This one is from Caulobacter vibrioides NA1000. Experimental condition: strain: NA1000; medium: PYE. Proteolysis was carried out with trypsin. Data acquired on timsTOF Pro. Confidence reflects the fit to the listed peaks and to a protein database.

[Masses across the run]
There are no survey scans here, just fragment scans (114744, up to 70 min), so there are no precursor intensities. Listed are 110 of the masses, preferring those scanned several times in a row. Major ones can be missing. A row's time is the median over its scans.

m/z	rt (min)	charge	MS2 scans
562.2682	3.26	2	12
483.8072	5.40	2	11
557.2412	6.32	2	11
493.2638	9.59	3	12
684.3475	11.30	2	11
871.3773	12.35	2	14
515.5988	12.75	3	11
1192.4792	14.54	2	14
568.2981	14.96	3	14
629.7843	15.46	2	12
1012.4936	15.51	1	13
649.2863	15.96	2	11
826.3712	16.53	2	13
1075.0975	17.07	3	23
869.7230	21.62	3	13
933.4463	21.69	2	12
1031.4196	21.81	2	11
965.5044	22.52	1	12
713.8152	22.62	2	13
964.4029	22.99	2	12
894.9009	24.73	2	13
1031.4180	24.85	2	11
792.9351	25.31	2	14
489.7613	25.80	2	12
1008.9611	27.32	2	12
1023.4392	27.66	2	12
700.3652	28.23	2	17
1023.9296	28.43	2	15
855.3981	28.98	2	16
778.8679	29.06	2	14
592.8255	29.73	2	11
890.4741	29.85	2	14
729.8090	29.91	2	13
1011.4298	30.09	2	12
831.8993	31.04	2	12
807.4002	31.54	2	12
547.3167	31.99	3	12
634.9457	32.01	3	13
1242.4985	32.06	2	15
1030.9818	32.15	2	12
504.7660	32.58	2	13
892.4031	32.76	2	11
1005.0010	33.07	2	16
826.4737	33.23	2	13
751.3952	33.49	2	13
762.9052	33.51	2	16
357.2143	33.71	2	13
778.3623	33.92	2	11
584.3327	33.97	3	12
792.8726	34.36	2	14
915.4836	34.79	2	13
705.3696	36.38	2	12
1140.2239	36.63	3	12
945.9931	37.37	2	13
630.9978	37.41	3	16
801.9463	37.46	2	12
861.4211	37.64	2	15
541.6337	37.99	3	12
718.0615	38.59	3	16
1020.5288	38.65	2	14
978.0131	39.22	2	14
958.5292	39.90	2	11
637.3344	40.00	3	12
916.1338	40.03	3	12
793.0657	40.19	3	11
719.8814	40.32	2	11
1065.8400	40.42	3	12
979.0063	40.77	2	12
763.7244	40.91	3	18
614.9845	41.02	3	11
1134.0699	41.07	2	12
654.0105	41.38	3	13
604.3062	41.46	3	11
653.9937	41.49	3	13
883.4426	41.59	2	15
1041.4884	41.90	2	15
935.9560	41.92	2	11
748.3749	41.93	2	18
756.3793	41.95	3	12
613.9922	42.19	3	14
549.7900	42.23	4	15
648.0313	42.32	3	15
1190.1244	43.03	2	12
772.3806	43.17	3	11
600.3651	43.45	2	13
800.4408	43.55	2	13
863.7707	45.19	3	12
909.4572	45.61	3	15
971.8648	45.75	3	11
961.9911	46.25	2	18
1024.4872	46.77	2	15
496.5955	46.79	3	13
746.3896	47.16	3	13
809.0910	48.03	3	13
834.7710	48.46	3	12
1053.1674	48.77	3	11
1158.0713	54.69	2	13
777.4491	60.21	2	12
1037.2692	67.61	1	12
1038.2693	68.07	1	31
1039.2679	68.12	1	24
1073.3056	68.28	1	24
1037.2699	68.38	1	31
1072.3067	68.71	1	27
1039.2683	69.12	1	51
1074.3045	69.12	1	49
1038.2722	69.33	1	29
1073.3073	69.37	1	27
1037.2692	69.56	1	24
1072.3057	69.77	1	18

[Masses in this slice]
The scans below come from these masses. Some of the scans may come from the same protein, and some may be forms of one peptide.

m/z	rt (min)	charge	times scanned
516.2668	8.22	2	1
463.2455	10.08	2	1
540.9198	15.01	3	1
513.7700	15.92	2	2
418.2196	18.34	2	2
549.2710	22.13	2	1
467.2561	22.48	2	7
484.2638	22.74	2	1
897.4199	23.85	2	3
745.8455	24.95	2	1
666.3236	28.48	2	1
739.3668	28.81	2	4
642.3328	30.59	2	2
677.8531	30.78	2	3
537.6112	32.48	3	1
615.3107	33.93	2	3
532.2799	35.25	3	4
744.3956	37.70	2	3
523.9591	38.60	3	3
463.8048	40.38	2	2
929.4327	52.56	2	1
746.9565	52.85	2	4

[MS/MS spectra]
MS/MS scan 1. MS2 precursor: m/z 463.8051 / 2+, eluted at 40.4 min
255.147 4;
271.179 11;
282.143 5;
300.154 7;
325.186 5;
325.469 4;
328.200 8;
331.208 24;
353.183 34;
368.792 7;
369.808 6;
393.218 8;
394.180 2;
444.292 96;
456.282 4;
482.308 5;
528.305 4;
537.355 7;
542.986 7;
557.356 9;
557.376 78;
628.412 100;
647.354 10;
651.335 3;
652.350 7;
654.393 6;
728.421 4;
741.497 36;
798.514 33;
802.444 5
Proposed peptide: KGIALTPVK (0.99)
Protein: Xanthine dehydrogenase large subunit (CCNA_02701, A0A0H3CAI4)
What each peak is:
557.356,y5
628.412,y6
741.497,y7
798.514,y8

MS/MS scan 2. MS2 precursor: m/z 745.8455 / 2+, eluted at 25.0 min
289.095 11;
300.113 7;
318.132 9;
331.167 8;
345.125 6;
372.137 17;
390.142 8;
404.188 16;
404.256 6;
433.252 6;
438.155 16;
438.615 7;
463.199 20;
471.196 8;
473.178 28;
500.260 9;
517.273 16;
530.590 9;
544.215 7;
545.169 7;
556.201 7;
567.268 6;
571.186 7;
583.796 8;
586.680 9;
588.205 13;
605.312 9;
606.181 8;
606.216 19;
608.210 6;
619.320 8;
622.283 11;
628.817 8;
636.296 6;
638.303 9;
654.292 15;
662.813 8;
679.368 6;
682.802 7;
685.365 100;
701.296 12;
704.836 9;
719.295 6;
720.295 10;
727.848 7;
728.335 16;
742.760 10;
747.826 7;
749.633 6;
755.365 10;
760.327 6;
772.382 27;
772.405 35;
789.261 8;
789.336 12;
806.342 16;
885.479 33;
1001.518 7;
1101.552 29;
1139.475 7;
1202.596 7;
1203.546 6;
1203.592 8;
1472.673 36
Proposed peptide: C[Carbamidomethyl]GATTDLSPAINDR (0.99)
Protein: Xanthine dehydrogenase large subunit (CCNA_02701, A0A0H3CAI4)
What each peak is:
404.188,y3
517.273,y4
685.365,y6
772.405,y7
885.479,y8
1101.552,y10
1202.596,y11
289.095,b3
390.142,b4
606.216,b6
719.295,b7
806.342,b8
755.365,y7-17
628.817,y12-17^2
372.137,b4-18
473.178,b5-18
588.205,b6-18
701.296,b7-18
318.132,int(TTD)
1203.592,y11 M+1

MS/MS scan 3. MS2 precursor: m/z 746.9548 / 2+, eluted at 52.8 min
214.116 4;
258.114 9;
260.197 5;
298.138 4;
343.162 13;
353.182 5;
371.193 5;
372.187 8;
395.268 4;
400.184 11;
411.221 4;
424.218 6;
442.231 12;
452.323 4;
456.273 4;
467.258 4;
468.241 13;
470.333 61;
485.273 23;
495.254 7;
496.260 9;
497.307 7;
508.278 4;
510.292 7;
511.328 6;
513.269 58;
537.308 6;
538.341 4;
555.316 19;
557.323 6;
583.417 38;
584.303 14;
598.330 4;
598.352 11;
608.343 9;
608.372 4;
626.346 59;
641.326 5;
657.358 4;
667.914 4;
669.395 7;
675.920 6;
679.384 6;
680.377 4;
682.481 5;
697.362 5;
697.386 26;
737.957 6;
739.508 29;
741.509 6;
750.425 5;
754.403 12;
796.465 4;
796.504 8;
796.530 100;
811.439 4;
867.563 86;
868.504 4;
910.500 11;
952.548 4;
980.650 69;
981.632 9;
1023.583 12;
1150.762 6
Proposed peptide: AAAEGLLAGGVLPIIK (0.99)
Protein: beta-N-acetylhexosaminidase (CCNA_02085, A0A0H3C9G9)
What each peak is:
260.197,y2
470.333,y4
583.417,y5
682.481,y6
739.508,y7
796.530,y8
867.563,y9
980.650,y10
1150.762,y12
675.920,y14^2
214.116,b3
343.162,b4
400.184,b5
513.269,b6
626.346,b7
697.386,b8
754.403,b9
811.439,b10
910.500,b11
1023.583,b12
452.323,y4-18
495.254,b6-18
608.343,b7-18
679.384,b8-18
372.187,a5
485.273,a6
598.352,a7
669.395,a8
737.957,parent-18^2
371.193,int(AEGL)

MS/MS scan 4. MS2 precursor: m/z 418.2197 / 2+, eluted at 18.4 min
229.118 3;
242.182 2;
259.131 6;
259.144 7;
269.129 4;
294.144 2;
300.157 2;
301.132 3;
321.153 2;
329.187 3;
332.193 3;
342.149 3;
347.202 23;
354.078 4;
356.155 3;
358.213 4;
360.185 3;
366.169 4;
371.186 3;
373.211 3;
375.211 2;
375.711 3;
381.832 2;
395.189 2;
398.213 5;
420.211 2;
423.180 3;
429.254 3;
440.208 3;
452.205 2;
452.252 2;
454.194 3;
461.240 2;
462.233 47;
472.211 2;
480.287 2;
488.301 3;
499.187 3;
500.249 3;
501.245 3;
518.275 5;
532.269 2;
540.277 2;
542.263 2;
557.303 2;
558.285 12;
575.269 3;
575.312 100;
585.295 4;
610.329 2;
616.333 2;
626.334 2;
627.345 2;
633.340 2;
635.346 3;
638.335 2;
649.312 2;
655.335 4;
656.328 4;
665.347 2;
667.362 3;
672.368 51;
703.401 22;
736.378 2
Proposed peptide: YPLDATR (0.95)
Protein: Melibiose carrier protein (CCNA_01822, A0A0H3C8W4)
What each peak is:
347.202,y3
462.233,y4
575.312,y5
672.368,y6
259.144,y2-17
329.187,y3-18
557.303,y5-18
558.285,y5-17
655.335,y6-17
542.263,b5-18
229.118,int(LD)
300.157,int(LDA)

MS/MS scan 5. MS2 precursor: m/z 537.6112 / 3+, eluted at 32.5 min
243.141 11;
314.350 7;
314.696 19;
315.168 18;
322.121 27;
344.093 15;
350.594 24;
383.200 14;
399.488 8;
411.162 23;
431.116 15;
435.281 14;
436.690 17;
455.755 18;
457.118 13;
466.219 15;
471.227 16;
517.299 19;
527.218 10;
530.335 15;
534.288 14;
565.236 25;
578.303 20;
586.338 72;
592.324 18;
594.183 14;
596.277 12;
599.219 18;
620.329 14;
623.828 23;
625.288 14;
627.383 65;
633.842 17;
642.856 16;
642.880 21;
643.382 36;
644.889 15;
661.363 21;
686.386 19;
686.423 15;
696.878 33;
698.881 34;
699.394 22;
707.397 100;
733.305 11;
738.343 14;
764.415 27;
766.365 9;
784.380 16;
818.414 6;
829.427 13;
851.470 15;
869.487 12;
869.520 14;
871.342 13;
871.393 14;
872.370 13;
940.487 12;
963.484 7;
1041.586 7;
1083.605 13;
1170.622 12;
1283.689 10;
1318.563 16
Proposed peptide: AM[Oxidation]ADSHLELPVVNAK (0.90)
Protein: beta-N-acetylhexosaminidase (CCNA_02085, A0A0H3C9G9)
What each peak is:
530.335,y5
627.383,y6
869.520,y8
661.363,y12^2
696.878,y13^2
315.168,y3-17
565.236,b6-64

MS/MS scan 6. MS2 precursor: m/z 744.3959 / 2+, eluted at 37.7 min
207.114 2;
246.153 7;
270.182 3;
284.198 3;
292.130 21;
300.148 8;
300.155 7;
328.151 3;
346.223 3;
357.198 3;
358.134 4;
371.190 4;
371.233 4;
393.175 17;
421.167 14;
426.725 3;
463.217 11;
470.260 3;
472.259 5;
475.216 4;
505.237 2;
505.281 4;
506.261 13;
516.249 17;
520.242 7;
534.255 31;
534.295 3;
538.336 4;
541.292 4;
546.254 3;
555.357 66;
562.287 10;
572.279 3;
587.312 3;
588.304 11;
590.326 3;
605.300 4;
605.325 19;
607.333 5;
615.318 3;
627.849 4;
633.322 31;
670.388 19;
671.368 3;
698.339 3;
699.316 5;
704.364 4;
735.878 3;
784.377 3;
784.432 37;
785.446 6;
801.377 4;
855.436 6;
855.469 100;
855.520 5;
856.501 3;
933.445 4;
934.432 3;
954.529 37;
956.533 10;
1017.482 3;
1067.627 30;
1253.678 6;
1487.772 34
Proposed peptide: AYGELVANDPLVAR (0.99)
Protein: beta-N-acetylhexosaminidase (CCNA_02085, A0A0H3C9G9)
What each peak is:
246.153,y2
555.357,y5
670.388,y6
784.432,y7
855.469,y8
954.529,y9
1067.627,y10
1253.678,y12
292.130,b3
421.167,b4
534.255,b5
633.322,b6
704.364,b7
933.445,b9
538.336,y5-17
590.326,y11-17^2
516.249,b5-18
615.318,b6-18
801.377,b8-17
207.114,a2
393.175,a4
506.261,a5
605.325,a6
735.878,parent-17^2
284.198,int(LVA)
300.155,int(GEL)
463.217,int(YGEL)

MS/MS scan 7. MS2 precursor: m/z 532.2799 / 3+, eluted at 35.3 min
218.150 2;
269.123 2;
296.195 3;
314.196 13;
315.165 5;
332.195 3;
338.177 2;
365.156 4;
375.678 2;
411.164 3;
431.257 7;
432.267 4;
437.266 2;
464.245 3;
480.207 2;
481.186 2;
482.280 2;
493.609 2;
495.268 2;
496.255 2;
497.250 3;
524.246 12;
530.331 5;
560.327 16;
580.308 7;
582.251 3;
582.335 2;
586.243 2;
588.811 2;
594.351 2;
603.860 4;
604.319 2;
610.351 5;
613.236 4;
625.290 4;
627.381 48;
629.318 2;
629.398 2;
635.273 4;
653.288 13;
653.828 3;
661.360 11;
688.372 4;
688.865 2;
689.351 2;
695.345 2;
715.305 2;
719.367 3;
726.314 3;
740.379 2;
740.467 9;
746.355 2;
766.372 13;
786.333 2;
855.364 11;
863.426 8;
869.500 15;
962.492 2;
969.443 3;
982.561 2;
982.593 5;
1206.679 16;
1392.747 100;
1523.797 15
Compared with scan 5, the neutral mass is about 15.99 Da lighter. Recurring here: scan 5's y5, y6, y8 and y12^2.
Proposed peptide: AMADSHLELPVVNAK (0.99)
Protein: beta-N-acetylhexosaminidase (CCNA_02085, A0A0H3C9G9)
What each peak is:
218.150,y2
332.195,y3
431.257,y4
530.331,y5
627.381,y6
314.196,y6^2
740.467,y7
869.500,y8
982.593,y9
560.327,y10^2
1206.679,y11
661.360,y12^2
1392.747,y13
1523.797,y14
613.236,b6
726.314,b7
855.364,b8
689.351,b13^2
315.165,y3-17
610.351,y6-17
688.372,y13-17^2
524.246,b10-18^2
296.195,int(PVV)
411.164,int(ADSH)

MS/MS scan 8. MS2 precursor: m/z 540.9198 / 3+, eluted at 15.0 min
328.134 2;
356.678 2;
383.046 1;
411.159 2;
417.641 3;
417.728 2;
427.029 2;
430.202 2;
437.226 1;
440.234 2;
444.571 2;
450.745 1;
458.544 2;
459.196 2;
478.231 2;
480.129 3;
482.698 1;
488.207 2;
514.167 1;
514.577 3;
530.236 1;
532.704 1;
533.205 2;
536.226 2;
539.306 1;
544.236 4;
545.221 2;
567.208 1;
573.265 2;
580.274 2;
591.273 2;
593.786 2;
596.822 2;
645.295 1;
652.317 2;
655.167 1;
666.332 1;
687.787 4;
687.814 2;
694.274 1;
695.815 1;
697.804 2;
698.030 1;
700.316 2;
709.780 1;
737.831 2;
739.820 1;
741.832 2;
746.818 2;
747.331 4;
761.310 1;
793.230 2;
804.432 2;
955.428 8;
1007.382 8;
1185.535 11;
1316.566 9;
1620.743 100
Proposed peptide: ARPDRDEDMVMTGK (0.90)
Protein: Xanthine dehydrogenase large subunit (CCNA_02701, A0A0H3CAI4)
What each peak is:
666.332,y6
591.273,y10^2
955.428,b8
1185.535,b10
1316.566,b11
737.831,b13^2
700.316,b12-18^2
1620.743,parent

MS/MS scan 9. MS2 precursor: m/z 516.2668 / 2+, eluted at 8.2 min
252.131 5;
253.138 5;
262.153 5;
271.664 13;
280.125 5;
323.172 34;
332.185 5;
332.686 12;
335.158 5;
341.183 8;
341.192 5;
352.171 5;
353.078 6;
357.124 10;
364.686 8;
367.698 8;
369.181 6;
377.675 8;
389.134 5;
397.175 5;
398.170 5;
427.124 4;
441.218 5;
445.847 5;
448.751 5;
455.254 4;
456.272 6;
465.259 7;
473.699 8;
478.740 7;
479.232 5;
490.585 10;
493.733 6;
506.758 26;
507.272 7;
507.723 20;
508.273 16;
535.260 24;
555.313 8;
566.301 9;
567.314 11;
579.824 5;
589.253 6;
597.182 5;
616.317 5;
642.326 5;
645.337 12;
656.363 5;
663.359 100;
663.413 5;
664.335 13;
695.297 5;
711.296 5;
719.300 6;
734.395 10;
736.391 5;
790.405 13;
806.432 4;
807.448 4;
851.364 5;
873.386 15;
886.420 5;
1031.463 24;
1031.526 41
Proposed peptide: EPAAPPQHGK (0.90)
Protein: Melibiose carrier protein (CCNA_01822, A0A0H3C8W4)
What each peak is:
341.192,y3
566.301,y5
663.359,y6
332.185,y6^2
734.395,y7
367.698,y7^2
369.181,b4
280.125,b3-18
341.183,a4
507.272,parent-18^2
1031.526,parent
323.172,int(PPQ)

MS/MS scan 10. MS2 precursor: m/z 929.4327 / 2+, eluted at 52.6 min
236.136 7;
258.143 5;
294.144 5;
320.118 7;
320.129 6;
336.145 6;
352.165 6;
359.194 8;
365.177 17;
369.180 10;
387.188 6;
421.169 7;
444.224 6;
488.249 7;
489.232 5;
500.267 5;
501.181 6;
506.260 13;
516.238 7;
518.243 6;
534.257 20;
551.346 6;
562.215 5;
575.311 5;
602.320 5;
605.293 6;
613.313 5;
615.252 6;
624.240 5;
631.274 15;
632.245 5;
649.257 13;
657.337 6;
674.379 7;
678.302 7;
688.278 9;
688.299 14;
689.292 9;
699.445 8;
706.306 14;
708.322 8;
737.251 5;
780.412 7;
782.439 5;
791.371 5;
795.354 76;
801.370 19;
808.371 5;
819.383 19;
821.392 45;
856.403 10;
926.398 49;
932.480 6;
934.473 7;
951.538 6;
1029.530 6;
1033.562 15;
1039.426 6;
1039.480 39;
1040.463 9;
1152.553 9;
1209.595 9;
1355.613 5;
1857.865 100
Proposed peptide: ESIGFDGLLMSDDLSMK (0.99)
Protein: beta-N-acetylhexosaminidase (CCNA_02085, A0A0H3C9G9)
What each peak is:
708.322,y6
795.354,y7
926.398,y8
1039.480,y9
1152.553,y10
1209.595,y11
605.293,y11^2
821.392,y15^2
387.188,b4
534.257,b5
706.306,b7
819.383,b8
932.480,b9
856.403,y16-17^2
369.180,b4-18
516.238,b5-18
631.274,b6-18
688.299,b7-18
801.370,b8-18
359.194,a4
506.260,a5
1857.865,parent
258.143,int(SIG)

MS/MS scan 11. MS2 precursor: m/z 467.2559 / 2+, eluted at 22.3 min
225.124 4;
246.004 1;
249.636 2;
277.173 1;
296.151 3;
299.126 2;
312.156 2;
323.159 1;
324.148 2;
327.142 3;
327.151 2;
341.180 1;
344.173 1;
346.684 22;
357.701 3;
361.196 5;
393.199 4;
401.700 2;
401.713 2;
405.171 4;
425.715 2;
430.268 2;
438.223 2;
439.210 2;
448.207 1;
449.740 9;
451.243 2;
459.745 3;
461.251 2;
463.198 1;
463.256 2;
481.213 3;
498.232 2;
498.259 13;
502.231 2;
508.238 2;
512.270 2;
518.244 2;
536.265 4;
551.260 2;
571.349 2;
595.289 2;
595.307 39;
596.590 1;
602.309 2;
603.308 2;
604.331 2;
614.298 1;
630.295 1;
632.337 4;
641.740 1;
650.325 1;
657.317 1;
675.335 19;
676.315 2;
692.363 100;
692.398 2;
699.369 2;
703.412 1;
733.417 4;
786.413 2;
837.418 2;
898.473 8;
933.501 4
Proposed peptide: LQPPHWR (0.95)
Protein: beta-N-acetylhexosaminidase (CCNA_02085, A0A0H3C9G9)
What each peak is:
361.196,y2
498.259,y3
595.307,y4
692.363,y5
346.684,y5^2
344.173,y2-17
675.335,y5-17
225.124,b2-17
933.501,parent
296.151,int(HW-28)
324.148,int(HW)

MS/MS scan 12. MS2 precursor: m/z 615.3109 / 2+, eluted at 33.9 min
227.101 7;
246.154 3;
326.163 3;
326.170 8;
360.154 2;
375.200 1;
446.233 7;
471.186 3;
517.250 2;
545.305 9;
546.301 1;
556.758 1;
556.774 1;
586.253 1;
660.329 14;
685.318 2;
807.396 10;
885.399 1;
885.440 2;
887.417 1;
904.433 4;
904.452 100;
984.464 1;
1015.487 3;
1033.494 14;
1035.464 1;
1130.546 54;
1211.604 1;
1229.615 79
Proposed peptide: VPEPFDVAEAR (0.99)
Protein: beta-N-acetylhexosaminidase (CCNA_02085, A0A0H3C9G9)
What each peak is:
246.154,y2
375.200,y3
446.233,y4
545.305,y5
660.329,y6
807.396,y7
904.452,y8
1033.494,y9
517.250,y9^2
1130.546,y10
326.170,b3
685.318,b6
984.464,b9
887.417,y8-17
1015.487,y9-18
556.774,y10-18^2
1229.615,parent
227.101,int(PE)
360.154,int(PFD)
586.253,int(PEPFD)

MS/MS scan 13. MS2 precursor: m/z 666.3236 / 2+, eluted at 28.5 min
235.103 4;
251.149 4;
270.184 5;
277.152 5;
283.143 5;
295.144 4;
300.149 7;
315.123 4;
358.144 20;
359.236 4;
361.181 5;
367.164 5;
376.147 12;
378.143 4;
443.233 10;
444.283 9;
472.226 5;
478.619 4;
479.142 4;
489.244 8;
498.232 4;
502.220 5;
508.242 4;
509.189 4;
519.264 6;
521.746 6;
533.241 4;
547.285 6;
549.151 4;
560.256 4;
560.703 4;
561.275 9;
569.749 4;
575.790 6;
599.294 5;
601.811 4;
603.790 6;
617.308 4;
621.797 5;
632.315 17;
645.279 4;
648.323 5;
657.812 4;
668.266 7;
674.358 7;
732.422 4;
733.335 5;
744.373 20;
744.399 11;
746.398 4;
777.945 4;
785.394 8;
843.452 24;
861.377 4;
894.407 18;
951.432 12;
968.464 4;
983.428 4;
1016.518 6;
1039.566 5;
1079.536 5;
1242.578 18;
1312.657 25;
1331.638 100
Proposed peptide: ARFDAAFDGKYA (0.99)
Protein: beta-N-acetylhexosaminidase (CCNA_02085, A0A0H3C9G9)
What each peak is:
561.275,b5
632.315,b6
894.407,b8
951.432,b9
1079.536,b10
1242.578,b11
621.797,b11^2
472.226,b4-18
657.812,parent-17^2
1331.638,parent

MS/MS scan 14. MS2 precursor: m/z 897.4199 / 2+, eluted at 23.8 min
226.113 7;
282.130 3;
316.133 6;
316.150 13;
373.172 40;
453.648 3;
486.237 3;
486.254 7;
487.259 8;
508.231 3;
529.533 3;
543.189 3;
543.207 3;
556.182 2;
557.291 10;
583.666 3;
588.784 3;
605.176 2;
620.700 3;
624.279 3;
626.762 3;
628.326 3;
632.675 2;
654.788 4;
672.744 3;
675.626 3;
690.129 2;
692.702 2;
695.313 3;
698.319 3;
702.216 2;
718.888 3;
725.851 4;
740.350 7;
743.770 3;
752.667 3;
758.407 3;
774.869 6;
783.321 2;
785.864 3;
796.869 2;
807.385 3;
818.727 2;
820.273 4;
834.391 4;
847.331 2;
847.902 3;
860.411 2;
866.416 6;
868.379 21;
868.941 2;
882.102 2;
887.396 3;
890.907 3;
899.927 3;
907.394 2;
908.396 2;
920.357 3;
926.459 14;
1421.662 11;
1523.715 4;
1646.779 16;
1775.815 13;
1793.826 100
Proposed peptide: SSAPSDSHVPSNAALGPAE (0.90)
Protein: Melibiose carrier protein (CCNA_01822, A0A0H3C8W4)
What each peak is:
316.150,y3
373.172,y4
486.254,y5
557.291,y6
628.326,y7
926.459,y10
774.869,y16^2
868.379,b9
654.788,b14^2
1421.662,b15
1646.779,b18
1793.826,parent

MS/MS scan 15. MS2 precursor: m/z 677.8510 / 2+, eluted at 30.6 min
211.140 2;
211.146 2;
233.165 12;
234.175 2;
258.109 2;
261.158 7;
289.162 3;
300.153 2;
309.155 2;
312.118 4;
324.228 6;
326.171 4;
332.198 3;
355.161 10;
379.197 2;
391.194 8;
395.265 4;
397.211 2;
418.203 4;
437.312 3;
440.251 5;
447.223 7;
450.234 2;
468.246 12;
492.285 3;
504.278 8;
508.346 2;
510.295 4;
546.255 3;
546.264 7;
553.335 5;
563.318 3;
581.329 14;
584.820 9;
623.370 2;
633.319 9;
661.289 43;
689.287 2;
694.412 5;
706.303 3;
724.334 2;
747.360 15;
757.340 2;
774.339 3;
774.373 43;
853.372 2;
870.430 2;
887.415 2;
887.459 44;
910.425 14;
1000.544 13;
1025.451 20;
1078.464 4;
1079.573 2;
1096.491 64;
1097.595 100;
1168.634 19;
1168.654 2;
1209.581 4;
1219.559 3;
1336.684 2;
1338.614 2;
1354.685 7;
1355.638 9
Proposed peptide: ADAPILIDQEGGR (0.99)
Protein: beta-N-acetylhexosaminidase (CCNA_02085, A0A0H3C9G9)
What each peak is:
289.162,y3
418.203,y4
546.264,y5
661.289,y6
774.373,y7
887.459,y8
1000.544,y9
1097.595,y10
1168.634,y11
584.820,y11^2
258.109,b3
355.161,b4
468.246,b5
581.329,b6
694.412,b7
757.340,y7-17
870.430,y8-17
450.234,b5-18
563.318,b6-18
440.251,a5
553.335,a6
211.146,int(PI)
324.228,int(PIL)
395.265,int(APIL)
397.211,int(DAPI)
437.312,int(PILI)
Probable second peptide in the scan: FIADYNEISER, 2+, precursor 678.82. Ions: b2 261.158, b3 332.198, y3 391.194, b4 447.223, y4 504.278, y5 633.319, b6 724.334, y6 747.360, b7 853.372, y7 910.425, y8 1025.451, y9 1096.491, y10 1209.581

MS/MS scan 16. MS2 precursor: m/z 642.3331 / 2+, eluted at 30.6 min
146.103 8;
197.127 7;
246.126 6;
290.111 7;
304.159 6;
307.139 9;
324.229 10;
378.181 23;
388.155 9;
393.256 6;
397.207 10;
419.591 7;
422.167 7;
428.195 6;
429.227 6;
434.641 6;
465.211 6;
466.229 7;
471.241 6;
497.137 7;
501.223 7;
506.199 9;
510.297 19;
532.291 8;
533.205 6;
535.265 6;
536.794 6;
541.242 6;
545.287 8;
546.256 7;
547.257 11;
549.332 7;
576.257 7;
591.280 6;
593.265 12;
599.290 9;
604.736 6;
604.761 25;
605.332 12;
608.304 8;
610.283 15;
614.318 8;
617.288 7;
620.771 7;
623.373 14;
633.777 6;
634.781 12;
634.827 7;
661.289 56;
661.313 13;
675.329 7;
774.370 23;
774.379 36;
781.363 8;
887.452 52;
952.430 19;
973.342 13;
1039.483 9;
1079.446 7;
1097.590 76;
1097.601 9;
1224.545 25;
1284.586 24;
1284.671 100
Compared with scan 15, this peptide measures about 71.04 Da lighter. The peaks in common include scan 15's y5, y6, y7, y8 and y10. Moved by the same mass: that scan's b5 to 397.207 (b4 here), b6 to 510.297 (b5 here), b7 to 623.373 (b6 here).
Proposed peptide: DAPILIDQEGGR (0.80) / another sequence or form (0.20)
Protein: beta-N-acetylhexosaminidase (CCNA_02085, A0A0H3C9G9), if the peptide is right
What each peak is:
546.256,y5
661.289,y6
774.370,y7
887.452,y8
1097.590,y10
397.207,b4
510.297,b5
623.373,b6
324.229,int(PIL)

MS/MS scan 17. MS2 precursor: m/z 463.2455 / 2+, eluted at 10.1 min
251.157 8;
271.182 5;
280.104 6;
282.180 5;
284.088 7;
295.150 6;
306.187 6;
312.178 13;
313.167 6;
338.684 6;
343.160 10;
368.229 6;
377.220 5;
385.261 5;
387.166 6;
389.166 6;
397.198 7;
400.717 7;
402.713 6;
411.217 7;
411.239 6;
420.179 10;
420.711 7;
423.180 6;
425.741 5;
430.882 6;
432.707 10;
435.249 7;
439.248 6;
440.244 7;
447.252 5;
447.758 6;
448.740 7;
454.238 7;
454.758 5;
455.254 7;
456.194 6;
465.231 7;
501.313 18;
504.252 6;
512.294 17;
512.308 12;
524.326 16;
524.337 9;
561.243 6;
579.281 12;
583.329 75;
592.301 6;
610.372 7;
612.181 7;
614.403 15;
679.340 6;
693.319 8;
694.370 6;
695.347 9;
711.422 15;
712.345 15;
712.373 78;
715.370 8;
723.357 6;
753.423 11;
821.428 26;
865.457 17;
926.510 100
Proposed peptide: NVEATVHR (0.99)
Protein: Xanthine dehydrogenase large subunit (CCNA_02701, A0A0H3CAI4)
What each peak is:
312.178,y2
512.294,y4
583.329,y5
712.373,y6
343.160,b3
295.150,y2-17
695.347,y6-17
454.238,parent-18^2

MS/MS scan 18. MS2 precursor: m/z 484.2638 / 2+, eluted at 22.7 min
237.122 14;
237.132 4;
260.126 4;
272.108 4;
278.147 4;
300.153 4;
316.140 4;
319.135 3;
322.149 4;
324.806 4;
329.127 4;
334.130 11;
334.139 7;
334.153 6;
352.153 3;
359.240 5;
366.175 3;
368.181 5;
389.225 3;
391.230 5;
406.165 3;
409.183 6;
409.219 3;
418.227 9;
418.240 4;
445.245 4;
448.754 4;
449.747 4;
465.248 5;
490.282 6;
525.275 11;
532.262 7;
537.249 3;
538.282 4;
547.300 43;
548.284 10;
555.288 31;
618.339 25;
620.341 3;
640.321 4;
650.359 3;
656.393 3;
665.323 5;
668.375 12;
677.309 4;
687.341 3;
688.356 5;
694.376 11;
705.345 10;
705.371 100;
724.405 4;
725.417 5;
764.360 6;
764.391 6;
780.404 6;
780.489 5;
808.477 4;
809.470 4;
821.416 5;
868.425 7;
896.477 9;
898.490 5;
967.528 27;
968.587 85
Proposed peptide: ADILHDVGK (0.99)
Protein: Xanthine dehydrogenase large subunit (CCNA_02701, A0A0H3CAI4)
What each peak is:
418.227,y4
555.288,y5
278.147,y5^2
668.375,y6
391.230,y7^2
896.477,y8
300.153,b3
665.323,b6
764.391,b7
821.416,b8
650.359,y6-18
Probable second peptide in the scan: TYSAGMLAR, 2+, precursor 485.24. Ions: y3 359.240, y4 490.282, y5 547.300, y6 618.339, y7 705.371, y8 868.425

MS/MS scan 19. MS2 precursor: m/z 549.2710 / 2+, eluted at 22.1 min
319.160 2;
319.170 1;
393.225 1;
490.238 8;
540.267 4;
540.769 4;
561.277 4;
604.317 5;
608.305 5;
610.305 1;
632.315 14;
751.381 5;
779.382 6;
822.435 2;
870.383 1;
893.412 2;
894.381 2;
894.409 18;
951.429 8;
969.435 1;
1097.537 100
Relative to scan 13, this peptide measures about 234.11 Da lighter. The peaks in common include that scan's b5, b6, b8 and b9.
Proposed peptide: ARFDAAFDGK (0.99)
Protein: beta-N-acetylhexosaminidase (CCNA_02085, A0A0H3C9G9)
What each peak is:
319.160,y3
608.305,y6
490.238,b4
561.277,b5
632.315,b6
779.382,b7
894.409,b8
951.429,b9
604.317,a6
540.267,parent-18^2
1097.537,parent
540.769,parent-18^2 M+1

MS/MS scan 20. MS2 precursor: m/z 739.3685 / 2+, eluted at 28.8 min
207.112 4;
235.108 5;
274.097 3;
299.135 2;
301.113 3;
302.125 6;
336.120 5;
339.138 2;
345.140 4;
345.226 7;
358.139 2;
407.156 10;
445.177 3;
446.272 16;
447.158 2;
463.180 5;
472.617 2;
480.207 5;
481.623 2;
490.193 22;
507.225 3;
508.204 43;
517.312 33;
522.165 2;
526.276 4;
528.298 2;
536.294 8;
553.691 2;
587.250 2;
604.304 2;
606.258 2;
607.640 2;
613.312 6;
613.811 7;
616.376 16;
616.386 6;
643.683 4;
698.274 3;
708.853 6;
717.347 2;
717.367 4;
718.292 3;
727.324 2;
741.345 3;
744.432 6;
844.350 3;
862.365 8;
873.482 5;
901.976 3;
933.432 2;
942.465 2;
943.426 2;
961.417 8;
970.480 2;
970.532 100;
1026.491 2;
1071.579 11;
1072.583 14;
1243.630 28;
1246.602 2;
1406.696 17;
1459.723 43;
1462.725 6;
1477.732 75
Proposed peptide: AYGDTPEQVATLGR (0.99)
Protein: beta-N-acetylhexosaminidase (CCNA_02085, A0A0H3C9G9)
What each peak is:
345.226,y3
446.272,y4
517.312,y5
616.376,y6
744.432,y7
873.482,y8
970.532,y9
1071.579,y10
536.294,y10^2
1243.630,y12
1406.696,y13
235.108,b2
407.156,b4
508.204,b5
862.365,b8
961.417,b9
1246.602,b12
613.312,y12-18^2
613.811,y12-17^2
490.193,b5-18
587.250,b6-18
844.350,b8-18
943.426,b9-18
207.112,a2
480.207,a5
933.432,a9
1477.732,parent
336.120,int(YGD)
1072.583,y10 M+1

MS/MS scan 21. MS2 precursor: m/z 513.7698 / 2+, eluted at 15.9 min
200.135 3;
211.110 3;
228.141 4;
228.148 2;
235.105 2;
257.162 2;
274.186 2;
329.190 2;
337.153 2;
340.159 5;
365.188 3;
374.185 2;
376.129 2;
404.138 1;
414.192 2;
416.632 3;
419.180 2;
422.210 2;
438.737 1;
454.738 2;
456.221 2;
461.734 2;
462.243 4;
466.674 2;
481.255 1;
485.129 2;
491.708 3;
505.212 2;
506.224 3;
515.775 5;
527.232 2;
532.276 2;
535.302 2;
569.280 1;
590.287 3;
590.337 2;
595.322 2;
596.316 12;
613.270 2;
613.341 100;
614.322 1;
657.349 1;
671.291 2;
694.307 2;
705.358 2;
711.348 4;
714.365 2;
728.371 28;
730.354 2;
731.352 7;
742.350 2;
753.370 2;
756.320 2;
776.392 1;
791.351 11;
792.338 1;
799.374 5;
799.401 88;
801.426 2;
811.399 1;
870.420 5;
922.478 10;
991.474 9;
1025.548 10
Proposed peptide: NIADPNQVR (0.99)
Protein: beta-N-acetylhexosaminidase (CCNA_02085, A0A0H3C9G9)
What each peak is:
274.186,y2
613.341,y5
728.371,y6
799.401,y7
414.192,b4
257.162,y2-17
596.316,y5-17
711.348,y6-17
211.110,b2-17
340.159,int(PNQ)

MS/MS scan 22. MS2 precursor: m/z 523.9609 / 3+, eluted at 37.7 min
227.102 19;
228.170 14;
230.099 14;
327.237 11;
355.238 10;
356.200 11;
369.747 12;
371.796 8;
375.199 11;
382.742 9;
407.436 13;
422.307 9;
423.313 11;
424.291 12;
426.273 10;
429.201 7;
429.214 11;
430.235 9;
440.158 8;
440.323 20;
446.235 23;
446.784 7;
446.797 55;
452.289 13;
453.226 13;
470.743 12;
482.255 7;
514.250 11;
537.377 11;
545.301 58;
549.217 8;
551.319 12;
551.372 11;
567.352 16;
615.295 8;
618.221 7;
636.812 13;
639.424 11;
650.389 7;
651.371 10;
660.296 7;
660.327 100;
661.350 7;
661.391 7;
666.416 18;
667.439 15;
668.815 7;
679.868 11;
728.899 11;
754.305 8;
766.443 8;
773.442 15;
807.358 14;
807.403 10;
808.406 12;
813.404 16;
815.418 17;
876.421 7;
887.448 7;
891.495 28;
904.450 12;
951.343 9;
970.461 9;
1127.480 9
Against scan 12, the neutral mass is about 340.25 Da heavier. Recurring here: that scan's y3, y4, y5, y6, y7 and y8. Shifted by that mass: that scan's b3 to 666.416 (b6 here).
Proposed peptide: LVKVPEPFDVAEAR (0.99)
Protein: beta-N-acetylhexosaminidase (CCNA_02085, A0A0H3C9G9)
What each peak is:
375.199,y3
446.235,y4
545.301,y5
660.327,y6
807.403,y7
904.450,y8
728.899,y13^2
440.323,b4
537.377,b5
666.416,b6
429.214,y4-17
422.307,b4-18
327.237,int(VKV)
424.291,int(VKVP)

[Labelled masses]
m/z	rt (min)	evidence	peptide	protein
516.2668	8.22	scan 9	EPAAPPQHGK	Melibiose carrier protein (A0A0H3C8W4)
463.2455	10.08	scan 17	NVEATVHR	Xanthine dehydrogenase large subunit (A0A0H3CAI4)
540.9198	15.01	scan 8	ARPDRDEDMVMTGK	Xanthine dehydrogenase large subunit (A0A0H3CAI4)
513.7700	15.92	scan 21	NIADPNQVR	beta-N-acetylhexosaminidase (A0A0H3C9G9)
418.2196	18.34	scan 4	YPLDATR	Melibiose carrier protein (A0A0H3C8W4)
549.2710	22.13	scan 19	ARFDAAFDGK	beta-N-acetylhexosaminidase (A0A0H3C9G9)
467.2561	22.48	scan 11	LQPPHWR	beta-N-acetylhexosaminidase (A0A0H3C9G9)
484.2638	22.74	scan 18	ADILHDVGK	Xanthine dehydrogenase large subunit (A0A0H3CAI4)
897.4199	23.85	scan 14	SSAPSDSHVPSNAALGPAE	Melibiose carrier protein (A0A0H3C8W4)
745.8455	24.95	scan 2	C[Carbamidomethyl]GATTDLSPAINDR	Xanthine dehydrogenase large subunit (A0A0H3CAI4)
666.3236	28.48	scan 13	ARFDAAFDGKYA	beta-N-acetylhexosaminidase (A0A0H3C9G9)
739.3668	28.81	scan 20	AYGDTPEQVATLGR	beta-N-acetylhexosaminidase (A0A0H3C9G9)
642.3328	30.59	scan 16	DAPILIDQEGGR (uncertain)	beta-N-acetylhexosaminidase (A0A0H3C9G9), if the peptide is right
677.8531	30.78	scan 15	ADAPILIDQEGGR	beta-N-acetylhexosaminidase (A0A0H3C9G9)
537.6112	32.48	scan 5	AM[Oxidation]ADSHLELPVVNAK	beta-N-acetylhexosaminidase (A0A0H3C9G9)
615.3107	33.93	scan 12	VPEPFDVAEAR	beta-N-acetylhexosaminidase (A0A0H3C9G9)
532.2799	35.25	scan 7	AMADSHLELPVVNAK	beta-N-acetylhexosaminidase (A0A0H3C9G9)
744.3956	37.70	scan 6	AYGELVANDPLVAR	beta-N-acetylhexosaminidase (A0A0H3C9G9)
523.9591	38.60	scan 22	LVKVPEPFDVAEAR	beta-N-acetylhexosaminidase (A0A0H3C9G9)
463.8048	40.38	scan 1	KGIALTPVK	Xanthine dehydrogenase large subunit (A0A0H3CAI4)
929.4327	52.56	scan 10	ESIGFDGLLMSDDLSMK	beta-N-acetylhexosaminidase (A0A0H3C9G9)
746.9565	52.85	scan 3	AAAEGLLAGGVLPIIK	beta-N-acetylhexosaminidase (A0A0H3C9G9)

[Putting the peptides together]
- Scans 1, 2, 8, 17 and 18: 5 peptides of Xanthine dehydrogenase large subunit (CCNA_02701, A0A0H3CAI4). These scans cover residues 269-282, 311-324, 442-450, 641-649 and 714-721 of its 779 residues.
- Scans 3, 5, 6, 7, 10, 11, 12, 13, 15, 19, 20, 21 and 22: 12 peptides of beta-N-acetylhexosaminidase (CCNA_02085, A0A0H3C9G9). These scans cover residues 42-50, 63-75, 79-85, 92-105, 147-176, 184-198, 248-264 and 320-345 of its 345 residues. Scan 16 may belong here too.
- Scans 4, 9 and 14: 3 peptides of Melibiose carrier protein (CCNA_01822, A0A0H3C8W4). These scans cover residues 206-215, 425-431 and 452-470 of its 470 residues.